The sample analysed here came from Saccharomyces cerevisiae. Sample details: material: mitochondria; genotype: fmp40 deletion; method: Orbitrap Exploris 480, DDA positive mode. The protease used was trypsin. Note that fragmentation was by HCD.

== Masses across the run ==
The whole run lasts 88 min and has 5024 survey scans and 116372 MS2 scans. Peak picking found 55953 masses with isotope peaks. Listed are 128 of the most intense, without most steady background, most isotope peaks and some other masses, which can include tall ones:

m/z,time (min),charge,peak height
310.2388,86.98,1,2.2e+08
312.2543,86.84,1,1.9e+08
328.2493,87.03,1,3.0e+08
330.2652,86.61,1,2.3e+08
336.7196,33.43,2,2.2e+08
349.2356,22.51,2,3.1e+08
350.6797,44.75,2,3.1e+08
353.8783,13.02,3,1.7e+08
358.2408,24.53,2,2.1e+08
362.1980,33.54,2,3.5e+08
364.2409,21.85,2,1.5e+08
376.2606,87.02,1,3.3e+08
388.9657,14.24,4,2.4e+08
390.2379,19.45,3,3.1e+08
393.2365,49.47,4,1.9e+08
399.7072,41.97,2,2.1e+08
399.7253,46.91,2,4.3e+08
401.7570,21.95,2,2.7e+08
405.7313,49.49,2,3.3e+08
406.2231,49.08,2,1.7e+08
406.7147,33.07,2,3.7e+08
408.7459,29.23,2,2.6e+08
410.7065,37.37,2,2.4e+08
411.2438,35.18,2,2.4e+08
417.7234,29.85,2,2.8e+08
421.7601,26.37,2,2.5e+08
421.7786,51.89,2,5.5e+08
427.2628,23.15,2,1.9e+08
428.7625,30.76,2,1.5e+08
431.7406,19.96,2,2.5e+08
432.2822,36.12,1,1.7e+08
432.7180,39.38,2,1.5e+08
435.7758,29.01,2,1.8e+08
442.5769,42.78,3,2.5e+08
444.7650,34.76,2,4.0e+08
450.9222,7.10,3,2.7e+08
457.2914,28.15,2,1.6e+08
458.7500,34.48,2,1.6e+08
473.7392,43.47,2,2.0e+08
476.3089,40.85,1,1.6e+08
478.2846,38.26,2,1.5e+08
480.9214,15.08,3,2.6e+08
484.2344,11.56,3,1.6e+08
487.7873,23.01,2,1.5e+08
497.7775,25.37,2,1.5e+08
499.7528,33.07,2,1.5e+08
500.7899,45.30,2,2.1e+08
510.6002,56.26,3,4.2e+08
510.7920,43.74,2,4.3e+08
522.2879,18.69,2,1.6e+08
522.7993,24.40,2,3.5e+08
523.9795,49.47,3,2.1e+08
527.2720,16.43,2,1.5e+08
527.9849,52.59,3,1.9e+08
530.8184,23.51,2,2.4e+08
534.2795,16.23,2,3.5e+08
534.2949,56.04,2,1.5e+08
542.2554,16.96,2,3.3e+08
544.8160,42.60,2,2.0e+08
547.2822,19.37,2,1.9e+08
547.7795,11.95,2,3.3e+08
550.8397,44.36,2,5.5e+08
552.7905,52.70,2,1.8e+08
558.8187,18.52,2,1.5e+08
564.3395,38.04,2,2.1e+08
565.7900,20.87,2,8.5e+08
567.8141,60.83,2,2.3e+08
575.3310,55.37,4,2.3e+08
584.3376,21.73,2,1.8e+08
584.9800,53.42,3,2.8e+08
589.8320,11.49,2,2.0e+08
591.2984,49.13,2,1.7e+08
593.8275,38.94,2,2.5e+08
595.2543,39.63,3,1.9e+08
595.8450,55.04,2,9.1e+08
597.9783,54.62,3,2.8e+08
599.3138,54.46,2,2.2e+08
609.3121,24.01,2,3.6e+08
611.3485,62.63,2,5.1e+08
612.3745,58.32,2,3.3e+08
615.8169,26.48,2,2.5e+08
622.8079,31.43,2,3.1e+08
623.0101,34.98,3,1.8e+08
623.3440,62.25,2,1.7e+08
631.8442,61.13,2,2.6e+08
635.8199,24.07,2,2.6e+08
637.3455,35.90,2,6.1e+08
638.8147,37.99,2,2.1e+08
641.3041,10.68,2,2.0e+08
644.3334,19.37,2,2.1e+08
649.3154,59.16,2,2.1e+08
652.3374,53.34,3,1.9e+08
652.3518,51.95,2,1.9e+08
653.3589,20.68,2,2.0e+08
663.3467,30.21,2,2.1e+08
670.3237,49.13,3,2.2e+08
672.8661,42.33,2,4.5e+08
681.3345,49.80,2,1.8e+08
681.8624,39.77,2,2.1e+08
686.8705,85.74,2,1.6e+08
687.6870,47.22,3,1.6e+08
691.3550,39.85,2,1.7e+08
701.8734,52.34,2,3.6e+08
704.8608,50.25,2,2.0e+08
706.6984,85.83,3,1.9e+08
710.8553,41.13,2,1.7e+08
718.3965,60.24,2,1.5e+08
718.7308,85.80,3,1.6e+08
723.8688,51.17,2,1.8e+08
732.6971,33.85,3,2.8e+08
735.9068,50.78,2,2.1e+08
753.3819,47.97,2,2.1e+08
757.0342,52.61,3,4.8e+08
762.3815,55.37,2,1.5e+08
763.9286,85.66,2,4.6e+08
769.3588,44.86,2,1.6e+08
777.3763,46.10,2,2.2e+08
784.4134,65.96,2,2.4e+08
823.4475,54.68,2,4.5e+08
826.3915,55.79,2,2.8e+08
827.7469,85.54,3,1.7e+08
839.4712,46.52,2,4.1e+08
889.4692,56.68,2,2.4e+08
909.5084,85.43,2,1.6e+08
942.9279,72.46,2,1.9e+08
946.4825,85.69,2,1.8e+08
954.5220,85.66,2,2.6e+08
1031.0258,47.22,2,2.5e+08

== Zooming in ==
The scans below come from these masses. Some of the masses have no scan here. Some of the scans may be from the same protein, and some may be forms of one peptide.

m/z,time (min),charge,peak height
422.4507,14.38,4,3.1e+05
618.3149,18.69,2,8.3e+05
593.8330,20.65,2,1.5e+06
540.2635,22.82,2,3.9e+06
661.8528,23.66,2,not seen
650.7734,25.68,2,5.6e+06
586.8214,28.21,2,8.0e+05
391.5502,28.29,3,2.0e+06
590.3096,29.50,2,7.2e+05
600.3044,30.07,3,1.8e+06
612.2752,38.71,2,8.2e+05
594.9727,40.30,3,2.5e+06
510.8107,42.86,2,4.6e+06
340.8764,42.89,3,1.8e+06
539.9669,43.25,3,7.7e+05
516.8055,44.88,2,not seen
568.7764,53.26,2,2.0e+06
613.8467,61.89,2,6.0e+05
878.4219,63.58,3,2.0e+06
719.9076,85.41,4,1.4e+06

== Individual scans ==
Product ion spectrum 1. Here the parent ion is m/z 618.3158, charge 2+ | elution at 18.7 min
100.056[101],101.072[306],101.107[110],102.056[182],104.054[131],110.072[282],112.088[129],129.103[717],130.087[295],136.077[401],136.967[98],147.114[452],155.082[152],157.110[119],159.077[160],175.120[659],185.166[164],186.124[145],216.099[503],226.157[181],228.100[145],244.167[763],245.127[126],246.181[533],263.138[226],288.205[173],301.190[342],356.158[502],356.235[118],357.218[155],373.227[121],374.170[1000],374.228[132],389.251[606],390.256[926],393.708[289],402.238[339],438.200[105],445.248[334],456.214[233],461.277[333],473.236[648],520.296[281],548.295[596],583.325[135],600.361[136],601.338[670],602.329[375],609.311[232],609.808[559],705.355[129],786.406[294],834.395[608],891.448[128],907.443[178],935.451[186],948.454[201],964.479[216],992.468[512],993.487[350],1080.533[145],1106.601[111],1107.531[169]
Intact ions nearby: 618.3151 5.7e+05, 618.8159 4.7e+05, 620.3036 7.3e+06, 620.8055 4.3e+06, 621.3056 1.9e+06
ID: RFWQSETGPK
Reliability: secure, 99%
Assigned peaks: imm(Q) 101.072 | imm(K) 101.107 | imm(E) 102.056 | imm(R-NH3) 112.088 | y1-H2O+ 129.103 | y1-NH3+ 130.087 | y1+ 147.114 | y2-H2O+ 226.157 | y2+ 244.167 | y3+ 301.190 | y4+ 402.238 | b3-NH3+ 473.236 | prec-H2O++ 609.311 | prec-NH3++ 609.808 | b5+ 705.355 | b6+ 834.395 | b7+ 935.451 | a8+ 964.479 | b8+ 992.468

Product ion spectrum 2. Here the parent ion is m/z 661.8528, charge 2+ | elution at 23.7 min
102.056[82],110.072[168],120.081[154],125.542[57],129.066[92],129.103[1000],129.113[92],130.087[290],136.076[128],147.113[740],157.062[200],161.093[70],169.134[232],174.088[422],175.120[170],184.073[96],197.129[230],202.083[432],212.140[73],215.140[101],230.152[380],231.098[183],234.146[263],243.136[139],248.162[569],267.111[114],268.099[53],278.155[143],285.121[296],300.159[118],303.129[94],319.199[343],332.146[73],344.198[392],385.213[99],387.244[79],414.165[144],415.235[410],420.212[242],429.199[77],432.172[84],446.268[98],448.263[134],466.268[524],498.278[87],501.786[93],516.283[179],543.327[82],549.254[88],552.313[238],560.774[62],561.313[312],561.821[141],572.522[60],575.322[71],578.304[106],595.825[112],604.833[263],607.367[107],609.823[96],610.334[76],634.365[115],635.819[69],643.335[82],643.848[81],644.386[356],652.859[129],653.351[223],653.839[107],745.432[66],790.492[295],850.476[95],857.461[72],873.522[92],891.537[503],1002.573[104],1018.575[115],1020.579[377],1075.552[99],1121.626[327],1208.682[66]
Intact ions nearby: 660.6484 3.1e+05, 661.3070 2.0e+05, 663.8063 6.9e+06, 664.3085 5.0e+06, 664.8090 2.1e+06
ID: NSTETKPVFATK
Reliability: secure, 99%
Assigned peaks: imm(E) 102.056 | imm(F) 120.081 | y1-H2O+ 129.103 | y1-NH3+ 130.087 | y1+ 147.113 | internal PV-CO 169.134 | a2+ 174.088 | b2-H2O+ 184.073 | internal PV 197.129 | b2+ 202.083 | y2-H2O+ 230.152 | internal TE 231.098 | y2+ 248.162 | b3-H2O+ 285.121 | b3+ 303.129 | y3+ 319.199 | internal TET 332.146 | internal PVF 344.198 | b4-H2O+ 414.165 | internal PVFA 415.235 | b8-H2O++ 420.212 | b4+ 432.172 | y8++ 446.268 | y4-H2O+ 448.263 | y4+ 466.268 | y9-H2O++ 501.786 | internal PVFAT 516.283 | y10-H2O++ 552.313 | y10++ 561.313 | y11-H2O++ 595.825 | y11++ 604.833 | y6-H2O+ 644.386 | prec-NH3++ 653.351 | y7+ 790.492 | y8-H2O+ 873.522 | y8+ 891.537 | y9-H2O+ 1002.573 | y9+ 1020.579 | b10+ 1075.552 | y10+ 1121.626

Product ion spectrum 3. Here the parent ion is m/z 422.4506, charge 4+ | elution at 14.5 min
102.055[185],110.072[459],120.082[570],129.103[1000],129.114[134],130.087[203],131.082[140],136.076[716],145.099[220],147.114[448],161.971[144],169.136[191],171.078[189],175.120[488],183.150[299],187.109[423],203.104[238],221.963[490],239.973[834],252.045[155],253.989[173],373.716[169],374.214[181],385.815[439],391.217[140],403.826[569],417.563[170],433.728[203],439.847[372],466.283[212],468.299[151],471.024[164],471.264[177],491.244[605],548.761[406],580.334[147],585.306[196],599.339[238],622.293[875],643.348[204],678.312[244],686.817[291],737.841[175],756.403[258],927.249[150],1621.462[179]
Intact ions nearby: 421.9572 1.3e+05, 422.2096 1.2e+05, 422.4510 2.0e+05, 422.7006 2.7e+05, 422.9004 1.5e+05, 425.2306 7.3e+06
ID: VNTEFDDREDKYR
Reliability: secure, 99%
Assigned peaks: imm(E) 102.055 | imm(F) 120.082 | imm(R) 129.114 | imm(Y) 136.076 | y1+ 175.120 | y6++ 433.728 | y3+ 466.283 | y7++ 491.244 | y8++ 548.761 | y9++ 622.293 | y10++ 686.817

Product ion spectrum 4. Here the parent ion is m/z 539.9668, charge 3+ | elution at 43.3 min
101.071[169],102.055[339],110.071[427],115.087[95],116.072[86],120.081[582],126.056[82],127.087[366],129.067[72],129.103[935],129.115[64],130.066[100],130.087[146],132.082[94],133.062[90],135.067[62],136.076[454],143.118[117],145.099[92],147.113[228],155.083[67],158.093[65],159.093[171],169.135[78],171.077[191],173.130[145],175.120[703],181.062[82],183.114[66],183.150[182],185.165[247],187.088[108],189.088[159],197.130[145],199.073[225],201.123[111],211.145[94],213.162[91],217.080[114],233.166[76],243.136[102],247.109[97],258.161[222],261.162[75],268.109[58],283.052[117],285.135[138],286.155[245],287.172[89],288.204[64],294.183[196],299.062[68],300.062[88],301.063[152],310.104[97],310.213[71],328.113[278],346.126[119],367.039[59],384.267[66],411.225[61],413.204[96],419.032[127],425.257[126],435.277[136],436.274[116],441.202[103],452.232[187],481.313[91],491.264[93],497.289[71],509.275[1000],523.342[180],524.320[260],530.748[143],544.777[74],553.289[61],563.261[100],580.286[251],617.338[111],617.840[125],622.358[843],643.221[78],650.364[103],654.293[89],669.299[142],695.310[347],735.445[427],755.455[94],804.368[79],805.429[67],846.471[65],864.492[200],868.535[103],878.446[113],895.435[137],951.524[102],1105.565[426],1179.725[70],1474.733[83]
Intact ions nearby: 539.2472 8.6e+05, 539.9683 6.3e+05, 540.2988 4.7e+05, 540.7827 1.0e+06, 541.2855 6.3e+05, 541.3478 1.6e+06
ID: VWVKPLSIDQYNR
Reliability: secure, 99%
Assigned peaks: imm(Q) 101.071 | imm(R) 129.115 | imm(Y) 136.076 | y1-NH3+ 158.093 | imm(W) 159.093 | y1+ 175.120 | a2+ 258.161 | b2+ 286.155 | y3+ 452.232 | y9-NH3++ 544.777 | y9++ 553.289 | y4-NH3+ 563.261 | y4+ 580.286 | y10++ 617.338 | y10++ isotope 617.840 | y5+ 695.310 | y7+ 895.435 | y9+ 1105.565

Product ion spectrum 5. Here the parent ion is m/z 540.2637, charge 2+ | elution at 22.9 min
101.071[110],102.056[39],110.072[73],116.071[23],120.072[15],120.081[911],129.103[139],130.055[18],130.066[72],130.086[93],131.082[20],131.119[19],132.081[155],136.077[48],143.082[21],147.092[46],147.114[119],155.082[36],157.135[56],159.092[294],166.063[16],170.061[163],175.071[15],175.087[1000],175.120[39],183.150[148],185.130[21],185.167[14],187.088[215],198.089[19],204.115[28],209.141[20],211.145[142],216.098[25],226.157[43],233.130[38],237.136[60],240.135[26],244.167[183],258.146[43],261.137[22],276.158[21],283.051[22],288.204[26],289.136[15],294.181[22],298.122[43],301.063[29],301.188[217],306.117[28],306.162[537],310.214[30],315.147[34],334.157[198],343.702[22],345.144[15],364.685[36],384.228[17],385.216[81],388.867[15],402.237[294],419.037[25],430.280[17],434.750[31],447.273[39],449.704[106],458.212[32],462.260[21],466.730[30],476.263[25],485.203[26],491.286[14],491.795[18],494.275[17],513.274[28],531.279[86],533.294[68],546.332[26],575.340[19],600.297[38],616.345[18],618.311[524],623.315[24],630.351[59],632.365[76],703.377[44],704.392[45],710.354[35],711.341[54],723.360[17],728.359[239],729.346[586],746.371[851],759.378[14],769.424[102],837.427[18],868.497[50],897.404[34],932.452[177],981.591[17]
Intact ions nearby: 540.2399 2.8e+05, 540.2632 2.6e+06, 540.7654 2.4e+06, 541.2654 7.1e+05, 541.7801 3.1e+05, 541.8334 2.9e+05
Compared with scan 1, the neutral mass is about 156.10 Da lighter. Shared peaks include scan 1's y1+, y2+, y3+ and y4+.
ID: FWQSETGPK
Reliability: secure, 99%
Assigned peaks: imm(Q) 101.071 | imm(E) 102.056 | imm(F) 120.081 | y1-H2O+ 129.103 | y1-NH3+ 130.086 | y1+ 147.114 | internal GP 155.082 | imm(W) 159.092 | internal QS-H2O 198.089 | internal QS 216.098 | y2-H2O+ 226.157 | y2+ 244.167 | y3+ 301.188 | a2+ 306.162 | internal WQ 315.147 | b2+ 334.157 | internal QSE 345.144 | y7-H2O++ 364.685 | y4-H2O+ 384.228 | y4+ 402.237 | y8-NH3++ 458.212 | y8++ 466.730 | y5-H2O+ 513.274 | y5+ 531.279 | y6-H2O+ 600.297 | y6+ 618.311 | y7-H2O+ 728.359 | y7-NH3+ 729.346 | y7+ 746.371 | y8+ 932.452

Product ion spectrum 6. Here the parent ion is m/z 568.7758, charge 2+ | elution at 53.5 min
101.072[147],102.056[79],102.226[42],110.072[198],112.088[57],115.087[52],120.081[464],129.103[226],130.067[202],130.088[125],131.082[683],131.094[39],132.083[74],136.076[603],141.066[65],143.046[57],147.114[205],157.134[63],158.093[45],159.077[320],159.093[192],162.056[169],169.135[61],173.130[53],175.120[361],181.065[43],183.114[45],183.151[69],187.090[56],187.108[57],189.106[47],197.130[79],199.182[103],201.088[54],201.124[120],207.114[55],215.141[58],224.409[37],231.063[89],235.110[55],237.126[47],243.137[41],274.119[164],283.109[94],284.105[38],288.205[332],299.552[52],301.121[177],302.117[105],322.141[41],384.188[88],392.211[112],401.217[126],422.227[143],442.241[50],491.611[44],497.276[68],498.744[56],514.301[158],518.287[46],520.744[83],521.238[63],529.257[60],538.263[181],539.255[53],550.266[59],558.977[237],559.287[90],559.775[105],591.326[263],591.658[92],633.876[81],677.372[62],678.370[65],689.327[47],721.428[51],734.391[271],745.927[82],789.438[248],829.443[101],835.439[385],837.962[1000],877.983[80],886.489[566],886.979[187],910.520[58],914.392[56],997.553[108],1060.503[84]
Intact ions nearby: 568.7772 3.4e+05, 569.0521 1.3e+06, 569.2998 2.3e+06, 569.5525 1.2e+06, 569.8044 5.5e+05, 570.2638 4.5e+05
ID: DWTGYLPER
Reliability: secure, 99%
Assigned peaks: imm(E) 102.056 | imm(R-NH3) 112.088 | imm(Y) 136.076 | y1-NH3+ 158.093 | imm(W) 159.093 | y1+ 175.120 | a2+ 274.119 | b2-H2O+ 284.105 | b2+ 302.117 | internal TGY 322.141 | y3-NH3+ 384.188 | y3+ 401.217 | y4-NH3+ 497.276 | y4+ 514.301 | prec-H2O++ 559.775 | y5+ 677.372 | y6+ 734.391 | y7+ 835.439

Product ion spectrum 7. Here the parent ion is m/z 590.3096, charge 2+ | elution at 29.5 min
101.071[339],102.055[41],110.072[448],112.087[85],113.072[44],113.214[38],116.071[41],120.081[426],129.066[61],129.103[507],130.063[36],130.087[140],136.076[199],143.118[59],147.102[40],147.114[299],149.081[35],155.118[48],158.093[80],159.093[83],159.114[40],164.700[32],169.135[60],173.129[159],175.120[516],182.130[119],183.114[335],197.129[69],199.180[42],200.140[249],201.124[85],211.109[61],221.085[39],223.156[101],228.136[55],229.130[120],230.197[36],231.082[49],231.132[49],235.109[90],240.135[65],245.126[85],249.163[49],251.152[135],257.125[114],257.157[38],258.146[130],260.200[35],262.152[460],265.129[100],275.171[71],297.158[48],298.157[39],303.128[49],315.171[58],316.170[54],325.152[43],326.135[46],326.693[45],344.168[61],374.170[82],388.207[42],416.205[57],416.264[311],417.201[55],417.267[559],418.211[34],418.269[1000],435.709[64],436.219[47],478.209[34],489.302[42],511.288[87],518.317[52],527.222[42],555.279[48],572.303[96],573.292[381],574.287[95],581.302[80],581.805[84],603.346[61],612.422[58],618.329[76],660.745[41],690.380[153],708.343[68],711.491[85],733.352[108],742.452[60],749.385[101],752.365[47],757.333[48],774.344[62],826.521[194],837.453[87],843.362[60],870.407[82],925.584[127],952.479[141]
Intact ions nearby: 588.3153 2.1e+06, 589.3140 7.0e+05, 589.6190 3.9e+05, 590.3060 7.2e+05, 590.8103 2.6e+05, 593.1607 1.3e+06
ID: QVDFSNTLQK
Reliability: probable, 95%
Assigned peaks: a1+ 101.071 | imm(F) 120.081 | y1-H2O+ 129.103 | y1-NH3+ 130.087 | y1+ 147.114 | a2+ 200.140 | b2-NH3+ 211.109 | b2+ 228.136 | y2-NH3+ 258.146 | y2+ 275.171 | a3+ 315.171 | b3-H2O+ 325.152 | b3-NH3+ 326.135 | y4+ 489.302 | prec-H2O++ 581.302 | prec-H2O++ isotope 581.805 | y5+ 603.346 | y6+ 690.380 | b7-H2O+ 774.344 | y7+ 837.453 | y8+ 952.479

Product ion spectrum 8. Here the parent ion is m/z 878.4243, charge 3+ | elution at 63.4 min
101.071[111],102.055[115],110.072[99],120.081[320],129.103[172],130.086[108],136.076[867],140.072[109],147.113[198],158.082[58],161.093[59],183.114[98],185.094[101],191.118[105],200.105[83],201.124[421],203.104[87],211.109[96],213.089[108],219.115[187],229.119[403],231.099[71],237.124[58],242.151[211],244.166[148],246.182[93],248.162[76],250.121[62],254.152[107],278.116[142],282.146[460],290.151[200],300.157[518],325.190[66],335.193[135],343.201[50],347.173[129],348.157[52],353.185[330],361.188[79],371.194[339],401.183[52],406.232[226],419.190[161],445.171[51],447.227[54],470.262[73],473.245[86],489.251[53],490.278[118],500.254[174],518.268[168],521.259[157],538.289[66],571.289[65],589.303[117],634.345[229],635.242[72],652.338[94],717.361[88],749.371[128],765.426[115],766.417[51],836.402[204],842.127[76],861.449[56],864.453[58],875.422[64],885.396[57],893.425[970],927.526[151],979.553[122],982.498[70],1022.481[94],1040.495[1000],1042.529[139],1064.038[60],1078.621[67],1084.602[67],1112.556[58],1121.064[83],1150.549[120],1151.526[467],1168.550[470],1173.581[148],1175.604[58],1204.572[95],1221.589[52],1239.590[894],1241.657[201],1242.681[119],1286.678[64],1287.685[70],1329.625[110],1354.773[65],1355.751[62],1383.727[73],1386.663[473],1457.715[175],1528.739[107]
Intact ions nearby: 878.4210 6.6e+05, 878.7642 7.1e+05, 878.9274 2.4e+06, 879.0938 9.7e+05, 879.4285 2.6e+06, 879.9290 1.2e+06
ID: ETYNYNNNEHIYVTLLNYEVK
Reliability: secure, 99%
Assigned peaks: a1+ 102.055 | imm(H) 110.072 | y1-H2O+ 129.103 | y1-NH3+ 130.086 | imm(Y) 136.076 | y1+ 147.113 | a2+ 203.104 | b2-H2O+ 213.089 | b2+ 231.099 | y2+ 246.182 | y8++ 490.278 | y4-NH3+ 521.259 | y4+ 538.289 | y5+ 652.338 | y6+ 765.426 | y8+ 979.553 | y9+ 1078.621 | y11+ 1354.773

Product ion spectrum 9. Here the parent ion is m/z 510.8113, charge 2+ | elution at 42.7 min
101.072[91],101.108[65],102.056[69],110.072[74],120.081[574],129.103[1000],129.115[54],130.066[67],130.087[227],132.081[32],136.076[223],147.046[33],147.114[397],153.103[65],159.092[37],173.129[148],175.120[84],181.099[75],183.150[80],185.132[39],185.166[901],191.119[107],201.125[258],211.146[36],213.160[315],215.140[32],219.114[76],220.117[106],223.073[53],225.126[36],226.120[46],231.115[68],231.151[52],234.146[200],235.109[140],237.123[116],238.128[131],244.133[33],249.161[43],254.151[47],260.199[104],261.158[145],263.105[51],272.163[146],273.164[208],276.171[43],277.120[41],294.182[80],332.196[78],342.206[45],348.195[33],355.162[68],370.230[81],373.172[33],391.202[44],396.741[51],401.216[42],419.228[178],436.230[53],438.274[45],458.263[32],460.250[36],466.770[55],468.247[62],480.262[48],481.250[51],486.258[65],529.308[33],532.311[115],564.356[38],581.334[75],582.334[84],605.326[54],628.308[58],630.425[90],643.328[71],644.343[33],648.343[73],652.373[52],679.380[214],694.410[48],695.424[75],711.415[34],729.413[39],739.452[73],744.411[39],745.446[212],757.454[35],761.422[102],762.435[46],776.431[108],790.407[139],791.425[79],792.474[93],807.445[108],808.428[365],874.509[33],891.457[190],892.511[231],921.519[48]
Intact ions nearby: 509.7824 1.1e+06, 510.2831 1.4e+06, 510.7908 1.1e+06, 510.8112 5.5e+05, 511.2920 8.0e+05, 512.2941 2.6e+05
ID: KFN[+0.9840]GLSLIK
Reliability: secure, 99%
Assigned peaks: a1+ 101.108 | imm(F) 120.081 | y1-H2O+ 129.103 | y1-NH3+ 130.087 | y1+ 147.114 | y2+ 260.199 | b2+ 276.171 | b3+ 391.202 | y6+ 630.425 | b6+ 648.343 | b7-NH3+ 744.411 | y7+ 745.446 | b7+ 761.422 | b8+ 874.509 | y8+ 892.511

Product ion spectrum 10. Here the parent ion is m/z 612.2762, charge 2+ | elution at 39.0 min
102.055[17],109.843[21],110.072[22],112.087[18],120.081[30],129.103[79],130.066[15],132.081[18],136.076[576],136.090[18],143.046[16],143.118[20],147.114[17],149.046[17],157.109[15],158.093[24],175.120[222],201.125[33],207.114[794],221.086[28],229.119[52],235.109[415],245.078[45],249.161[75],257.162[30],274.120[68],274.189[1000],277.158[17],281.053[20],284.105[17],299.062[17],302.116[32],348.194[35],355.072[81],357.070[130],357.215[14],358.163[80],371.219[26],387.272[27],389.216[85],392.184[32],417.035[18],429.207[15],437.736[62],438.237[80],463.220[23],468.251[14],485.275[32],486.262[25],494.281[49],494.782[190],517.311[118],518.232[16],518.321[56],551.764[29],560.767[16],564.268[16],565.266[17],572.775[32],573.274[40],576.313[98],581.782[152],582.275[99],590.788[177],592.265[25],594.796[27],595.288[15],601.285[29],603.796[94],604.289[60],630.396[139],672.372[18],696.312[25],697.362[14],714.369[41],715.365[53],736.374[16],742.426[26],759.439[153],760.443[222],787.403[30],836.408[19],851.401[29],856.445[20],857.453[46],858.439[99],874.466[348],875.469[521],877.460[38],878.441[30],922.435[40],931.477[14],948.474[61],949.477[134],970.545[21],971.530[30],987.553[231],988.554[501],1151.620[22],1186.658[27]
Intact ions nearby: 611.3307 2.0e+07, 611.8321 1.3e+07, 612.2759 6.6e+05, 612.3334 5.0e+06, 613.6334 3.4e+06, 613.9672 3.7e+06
ID: DWADSDM[+15.9949]VIR
Reliability: probable, 90%
Assigned peaks: imm(R-NH3) 112.087 | y1-H2O+ 157.109 | y1-NH3+ 158.093 | y1+ 175.120 | a2+ 274.120 | b2-H2O+ 284.105 | b2+ 302.116 | y3+ 387.272 | y6-CH4SO+ 672.372 | y6+ 736.374 | y7-CH4SO+ 787.403 | y7+ 851.401 | y8-CH4SO+ 858.439 | y8+ 922.435

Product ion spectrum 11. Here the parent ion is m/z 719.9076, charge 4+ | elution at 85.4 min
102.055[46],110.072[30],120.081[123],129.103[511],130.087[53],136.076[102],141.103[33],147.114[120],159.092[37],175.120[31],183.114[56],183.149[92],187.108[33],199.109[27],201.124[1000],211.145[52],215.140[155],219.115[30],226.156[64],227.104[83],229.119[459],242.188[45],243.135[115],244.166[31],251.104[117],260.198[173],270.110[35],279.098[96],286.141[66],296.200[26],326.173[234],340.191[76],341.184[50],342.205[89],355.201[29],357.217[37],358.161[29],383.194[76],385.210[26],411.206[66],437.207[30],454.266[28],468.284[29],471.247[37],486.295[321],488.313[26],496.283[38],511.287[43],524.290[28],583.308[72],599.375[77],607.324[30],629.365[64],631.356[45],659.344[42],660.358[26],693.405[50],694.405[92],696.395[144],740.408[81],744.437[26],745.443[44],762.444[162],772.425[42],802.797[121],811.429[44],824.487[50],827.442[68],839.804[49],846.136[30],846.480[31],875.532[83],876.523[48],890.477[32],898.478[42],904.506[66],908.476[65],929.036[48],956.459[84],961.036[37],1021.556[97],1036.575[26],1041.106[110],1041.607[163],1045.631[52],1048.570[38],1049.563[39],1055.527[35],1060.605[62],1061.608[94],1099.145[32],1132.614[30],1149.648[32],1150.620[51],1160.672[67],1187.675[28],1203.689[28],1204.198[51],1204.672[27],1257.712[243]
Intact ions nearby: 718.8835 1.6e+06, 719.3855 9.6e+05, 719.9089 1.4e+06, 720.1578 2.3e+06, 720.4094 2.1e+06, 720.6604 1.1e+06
ID: DLIEPLDPKDIEIKPDGLIYLPEIK
Reliability: secure, 99%
Assigned peaks: imm(E) 102.055 | y1-H2O+ 129.103 | y1-NH3+ 130.087 | imm(Y) 136.076 | y1+ 147.114 | internal PL-CO 183.149 | internal EP-CO 199.109 | a2+ 201.124 | internal PL 211.145 | internal IE-CO 215.140 | internal PK 226.156 | internal EP 227.104 | b2+ 229.119 | y2-H2O+ 242.188 | internal IE 243.135 | y2+ 260.198 | internal PDG 270.110 | internal DGL 286.141 | internal PLD 326.173 | internal IEP 340.191 | internal DPK 341.184 | b3+ 342.205 | internal KDI 357.217 | internal DIE 358.161 | internal PDGL 383.194 | internal LDPK 454.266 | y4-H2O+ 468.284 | b4+ 471.247 | y4+ 486.295 | internal PDGLI 496.283 | b9++ 511.287 | internal PKDIE 583.308 | y5+ 599.375 | y11++ 629.365 | internal PDGLIY 659.344 | y12++ 693.405 | y18+++ 694.405 | internal PKDIEI 696.395 | y6-H2O+ 744.437 | y6+ 762.444 | y21+++ 802.797 | y7+ 875.532 | b9+ 1021.556 | y18++ 1041.106 | y18++ isotope 1041.607 | y9+ 1045.631 | b19-NH3++ 1049.563 | y10+ 1160.672 | y21++ 1203.689 | y21++ isotope 1204.198 | y11+ 1257.712

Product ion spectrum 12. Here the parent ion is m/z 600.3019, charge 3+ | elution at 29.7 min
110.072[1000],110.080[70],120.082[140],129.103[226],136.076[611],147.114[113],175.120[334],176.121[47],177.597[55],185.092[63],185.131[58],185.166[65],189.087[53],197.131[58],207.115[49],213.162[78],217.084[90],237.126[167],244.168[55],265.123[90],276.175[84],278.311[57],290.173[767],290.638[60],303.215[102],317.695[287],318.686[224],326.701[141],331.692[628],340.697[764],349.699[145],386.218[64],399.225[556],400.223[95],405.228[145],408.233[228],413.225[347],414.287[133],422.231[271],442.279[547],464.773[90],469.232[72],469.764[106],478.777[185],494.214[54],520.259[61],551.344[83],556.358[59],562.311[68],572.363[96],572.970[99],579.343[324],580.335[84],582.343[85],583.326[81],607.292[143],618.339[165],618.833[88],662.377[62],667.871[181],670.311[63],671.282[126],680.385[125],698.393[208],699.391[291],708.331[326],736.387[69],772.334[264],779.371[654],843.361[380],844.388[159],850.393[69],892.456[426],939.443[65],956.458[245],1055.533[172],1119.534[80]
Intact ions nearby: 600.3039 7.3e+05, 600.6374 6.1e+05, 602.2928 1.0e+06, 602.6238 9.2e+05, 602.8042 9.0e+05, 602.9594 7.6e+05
ID: RATIHTYLATSDM[+15.9949]FR
Reliability: secure, 99%
Assigned peaks: imm(H) 110.072 | imm(F) 120.082 | imm(Y) 136.076 | y1+ 175.120 | y1+ isotope 176.121 | internal LA 185.131 | internal TS 189.087 | b5++ 290.173 | b6-H2O++ 331.692 | b6++ 340.697 | y3-CH4SO+ 405.228 | b7-H2O++ 413.225 | a4+ 414.287 | b7++ 422.231 | b4+ 442.279 | y3+ 469.232 | b8-H2O++ 469.764 | b8++ 478.777 | a5+ 551.344 | b5-NH3+ 562.311 | b5+ 579.343 | b6-H2O+ 662.377 | y11-H2O++ 670.311 | y5+ 671.282 | b6+ 680.385 | y6-CH4SO+ 708.331 | y6+ 772.334 | y7-CH4SO+ 779.371 | y7+ 843.361 | y8-CH4SO+ 892.456 | y8-NH3+ 939.443 | y8+ 956.458 | y9+ 1119.534

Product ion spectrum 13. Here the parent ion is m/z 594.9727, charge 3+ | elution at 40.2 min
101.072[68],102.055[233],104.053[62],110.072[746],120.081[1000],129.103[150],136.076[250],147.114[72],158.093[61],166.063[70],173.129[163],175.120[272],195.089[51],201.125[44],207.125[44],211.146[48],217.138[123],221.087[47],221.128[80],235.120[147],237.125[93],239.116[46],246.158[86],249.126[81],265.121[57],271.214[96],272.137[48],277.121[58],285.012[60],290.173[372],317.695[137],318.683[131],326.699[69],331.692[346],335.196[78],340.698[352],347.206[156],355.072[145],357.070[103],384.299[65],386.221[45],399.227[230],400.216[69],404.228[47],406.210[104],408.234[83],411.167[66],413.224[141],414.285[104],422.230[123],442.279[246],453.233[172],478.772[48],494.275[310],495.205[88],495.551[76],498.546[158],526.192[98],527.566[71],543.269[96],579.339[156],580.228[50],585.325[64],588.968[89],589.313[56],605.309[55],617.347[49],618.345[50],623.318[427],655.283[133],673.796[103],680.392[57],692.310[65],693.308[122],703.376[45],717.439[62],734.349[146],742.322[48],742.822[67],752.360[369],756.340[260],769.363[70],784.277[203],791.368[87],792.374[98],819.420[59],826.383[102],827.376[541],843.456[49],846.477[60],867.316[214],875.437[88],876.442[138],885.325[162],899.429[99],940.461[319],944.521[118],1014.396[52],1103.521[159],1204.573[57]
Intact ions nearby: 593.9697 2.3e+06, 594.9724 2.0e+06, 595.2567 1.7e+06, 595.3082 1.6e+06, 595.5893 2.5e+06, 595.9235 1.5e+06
Against scan 12, the neutral mass is about 15.99 Da lighter. The peaks in common include that scan's b4+, b5+, b5++, b6+, b6++, b7++, b8++ and y1+. Shifted by that mass: that scan's y3+ to 453.233, y6+ to 756.340, y7+ to 827.376, y8+ to 940.461, y9+ to 1103.521.
ID: RATIHTYLATSDMFR
Reliability: secure, 99%
Assigned peaks: imm(M) 104.053 | imm(H) 110.072 | imm(F) 120.081 | imm(Y) 136.076 | y1-NH3+ 158.093 | y1+ 175.120 | internal TY-CO 237.125 | internal HT 239.116 | internal TY 265.121 | b5++ 290.173 | b6-H2O++ 331.692 | b6++ 340.698 | b7-H2O++ 413.224 | a4+ 414.285 | b7++ 422.230 | b4+ 442.279 | y3+ 453.233 | b8++ 478.772 | b5+ 579.339 | prec-H2O+++ 588.968 | b6+ 680.392 | y6+ 756.340 | y7+ 827.376 | b7+ 843.456 | y8+ 940.461 | y9+ 1103.521 | y10+ 1204.573

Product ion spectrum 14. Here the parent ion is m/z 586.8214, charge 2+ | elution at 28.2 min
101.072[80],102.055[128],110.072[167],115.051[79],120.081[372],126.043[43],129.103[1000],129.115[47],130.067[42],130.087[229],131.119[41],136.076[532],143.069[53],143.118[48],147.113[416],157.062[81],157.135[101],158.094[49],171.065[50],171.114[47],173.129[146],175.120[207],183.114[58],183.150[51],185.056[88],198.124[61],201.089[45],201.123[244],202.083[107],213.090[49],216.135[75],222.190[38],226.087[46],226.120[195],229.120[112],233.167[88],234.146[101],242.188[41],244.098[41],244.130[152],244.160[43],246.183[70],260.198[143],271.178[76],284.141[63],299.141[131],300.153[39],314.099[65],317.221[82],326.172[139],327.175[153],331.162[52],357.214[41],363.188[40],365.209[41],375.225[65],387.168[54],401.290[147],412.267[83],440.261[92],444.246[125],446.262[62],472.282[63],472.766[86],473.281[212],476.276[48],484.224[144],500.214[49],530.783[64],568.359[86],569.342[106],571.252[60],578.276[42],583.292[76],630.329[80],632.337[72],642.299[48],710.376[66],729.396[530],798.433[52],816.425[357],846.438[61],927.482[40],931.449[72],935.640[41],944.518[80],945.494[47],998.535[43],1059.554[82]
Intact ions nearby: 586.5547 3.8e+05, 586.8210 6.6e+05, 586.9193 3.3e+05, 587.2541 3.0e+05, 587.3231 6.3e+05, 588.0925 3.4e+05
ID: LDKSPWEAVK
Reliability: secure, 99%
Assigned peaks: imm(E) 102.055 | y1-H2O+ 129.103 | y1-NH3+ 130.087 | y1+ 147.113 | a2+ 201.123 | b2+ 229.120 | y2+ 246.183 | y3+ 317.221 | internal DKS 331.162 | b3+ 357.214 | internal WEA 387.168 | b4+ 444.246 | y4+ 446.262 | y8++ 472.766 | internal PWEA 484.224 | internal SPWE 500.214 | internal PWEAV 583.292 | y5+ 632.337 | y6+ 729.396 | y7+ 816.425 | y8-NH3+ 927.482 | y8+ 944.518 | y9+ 1059.554

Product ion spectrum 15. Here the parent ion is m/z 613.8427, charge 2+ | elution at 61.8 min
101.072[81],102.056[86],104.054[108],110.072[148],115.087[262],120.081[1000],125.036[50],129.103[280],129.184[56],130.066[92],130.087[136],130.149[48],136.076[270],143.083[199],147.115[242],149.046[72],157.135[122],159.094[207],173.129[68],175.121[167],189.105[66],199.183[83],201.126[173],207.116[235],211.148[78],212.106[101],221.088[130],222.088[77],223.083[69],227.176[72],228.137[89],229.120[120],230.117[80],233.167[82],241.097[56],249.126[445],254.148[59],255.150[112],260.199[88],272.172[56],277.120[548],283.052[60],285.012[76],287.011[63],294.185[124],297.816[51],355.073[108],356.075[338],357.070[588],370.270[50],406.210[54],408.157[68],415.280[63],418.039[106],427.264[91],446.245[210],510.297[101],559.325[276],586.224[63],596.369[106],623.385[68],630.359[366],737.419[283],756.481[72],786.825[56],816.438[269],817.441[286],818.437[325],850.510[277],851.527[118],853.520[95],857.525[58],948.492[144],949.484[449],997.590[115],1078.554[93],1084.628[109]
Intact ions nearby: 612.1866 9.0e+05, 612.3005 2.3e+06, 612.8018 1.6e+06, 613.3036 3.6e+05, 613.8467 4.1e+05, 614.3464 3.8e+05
ID: AASFINLSYIK
Reliability: secure, 99%
Assigned peaks: a2+ 115.087 | imm(F) 120.081 | y1-H2O+ 129.103 | y1-NH3+ 130.087 | imm(Y) 136.076 | b2+ 143.083 | y1+ 147.115 | b3-H2O+ 212.106 | b3+ 230.117 | y2+ 260.199 | y4+ 510.297 | y5+ 623.385 | y6+ 737.419 | y7+ 850.510 | b9-H2O+ 949.484 | y8+ 997.590 | y9+ 1084.628

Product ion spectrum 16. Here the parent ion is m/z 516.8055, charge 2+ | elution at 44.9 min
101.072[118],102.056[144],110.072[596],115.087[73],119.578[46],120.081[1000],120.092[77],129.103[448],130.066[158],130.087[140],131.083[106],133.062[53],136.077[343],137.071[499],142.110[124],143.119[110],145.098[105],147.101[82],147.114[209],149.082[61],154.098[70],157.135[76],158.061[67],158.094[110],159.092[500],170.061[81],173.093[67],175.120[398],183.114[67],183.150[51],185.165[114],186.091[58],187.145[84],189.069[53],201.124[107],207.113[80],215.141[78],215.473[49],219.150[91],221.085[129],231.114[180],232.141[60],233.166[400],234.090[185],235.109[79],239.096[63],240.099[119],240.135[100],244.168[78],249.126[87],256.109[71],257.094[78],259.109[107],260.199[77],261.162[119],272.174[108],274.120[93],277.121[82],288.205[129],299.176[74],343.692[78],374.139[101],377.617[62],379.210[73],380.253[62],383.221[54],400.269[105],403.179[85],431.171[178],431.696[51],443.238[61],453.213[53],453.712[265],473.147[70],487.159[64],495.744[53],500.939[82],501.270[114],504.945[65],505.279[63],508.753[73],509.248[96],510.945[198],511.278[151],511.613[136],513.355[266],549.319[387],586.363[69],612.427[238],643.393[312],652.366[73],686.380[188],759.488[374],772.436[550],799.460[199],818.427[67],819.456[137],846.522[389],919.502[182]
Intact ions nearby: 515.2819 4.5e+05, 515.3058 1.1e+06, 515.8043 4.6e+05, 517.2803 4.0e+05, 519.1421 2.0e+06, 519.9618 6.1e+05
ID: WSFVIKPR
Reliability: secure, 99%
Assigned peaks: imm(F) 120.081 | y1-NH3+ 158.094 | imm(W) 159.092 | y1+ 175.120 | b2-H2O+ 256.109 | y2+ 272.174 | b2+ 274.120 | y6++ 380.253 | y3+ 400.269 | b3-H2O+ 403.179 | y4+ 513.355 | y5+ 612.427 | y6+ 759.488 | y7+ 846.522

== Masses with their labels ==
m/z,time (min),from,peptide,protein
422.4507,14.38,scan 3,VNTEFDDREDKYR,LCL3
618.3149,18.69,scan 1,RFWQSETGPK,MPC2
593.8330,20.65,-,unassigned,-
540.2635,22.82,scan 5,FWQSETGPK,MPC2
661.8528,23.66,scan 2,NSTETKPVFATK,MGM101
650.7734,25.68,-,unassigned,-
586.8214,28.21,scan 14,LDKSPWEAVK,HTS1
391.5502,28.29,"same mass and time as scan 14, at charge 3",LDKSPWEAVK,HTS1
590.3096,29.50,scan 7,QVDFSNTLQK,LEU9
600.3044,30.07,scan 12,RATIHTYLATSDM[+15.9949]FR,LEU9
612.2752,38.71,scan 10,DWADSDM[+15.9949]VIR,HTS1
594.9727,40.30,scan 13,RATIHTYLATSDMFR,LEU9
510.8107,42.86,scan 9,KFN[+0.9840]GLSLIK,BOL3
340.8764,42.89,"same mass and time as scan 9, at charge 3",KFN[+0.9840]GLSLIK,BOL3
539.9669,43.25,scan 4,VWVKPLSIDQYNR,LCL3
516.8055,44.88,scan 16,WSFVIKPR,MPC2
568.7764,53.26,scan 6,DWTGYLPER,HTS1
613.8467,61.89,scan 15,AASFINLSYIK,LEU9
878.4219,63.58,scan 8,ETYNYNNNEHIYVTLLNYEVK,LEU9
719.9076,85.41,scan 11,DLIEPLDPKDIEIKPDGLIYLPEIK,MGM101

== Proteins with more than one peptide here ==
- Scans 1, 5 and 16: 3 peptides of Mitochondrial pyruvate carrier 2 (MPC2, P38857). These scans cover residues 12-21 and 67-74 of its 129 residues.
- Scans 2 and 11: 2 peptides of Mitochondrial genome maintenance protein MGM101 (MGM101, P32787). These scans cover residues 42-53 and 120-144 of its 269 residues.
- Scans 3 and 4: 2 peptides of Probable endonuclease LCL3 (LCL3, P53153). These scans cover residues 187-199 and 233-245 of its 274 residues.
- Scans 6, 10 and 14: 3 peptides of Histidine--tRNA ligase, mitochondrial (HTS1, P07263). These scans cover residues 63-72, 240-249 and 438-446 of its 546 residues.
- Scans 7, 8, 12, 13 and 15: 4 peptides of 2-isopropylmalate synthase 2, mitochondrial (LEU9, Q12166). These scans cover residues 149-163, 438-447, 467-487 and 550-560 of its 604 residues.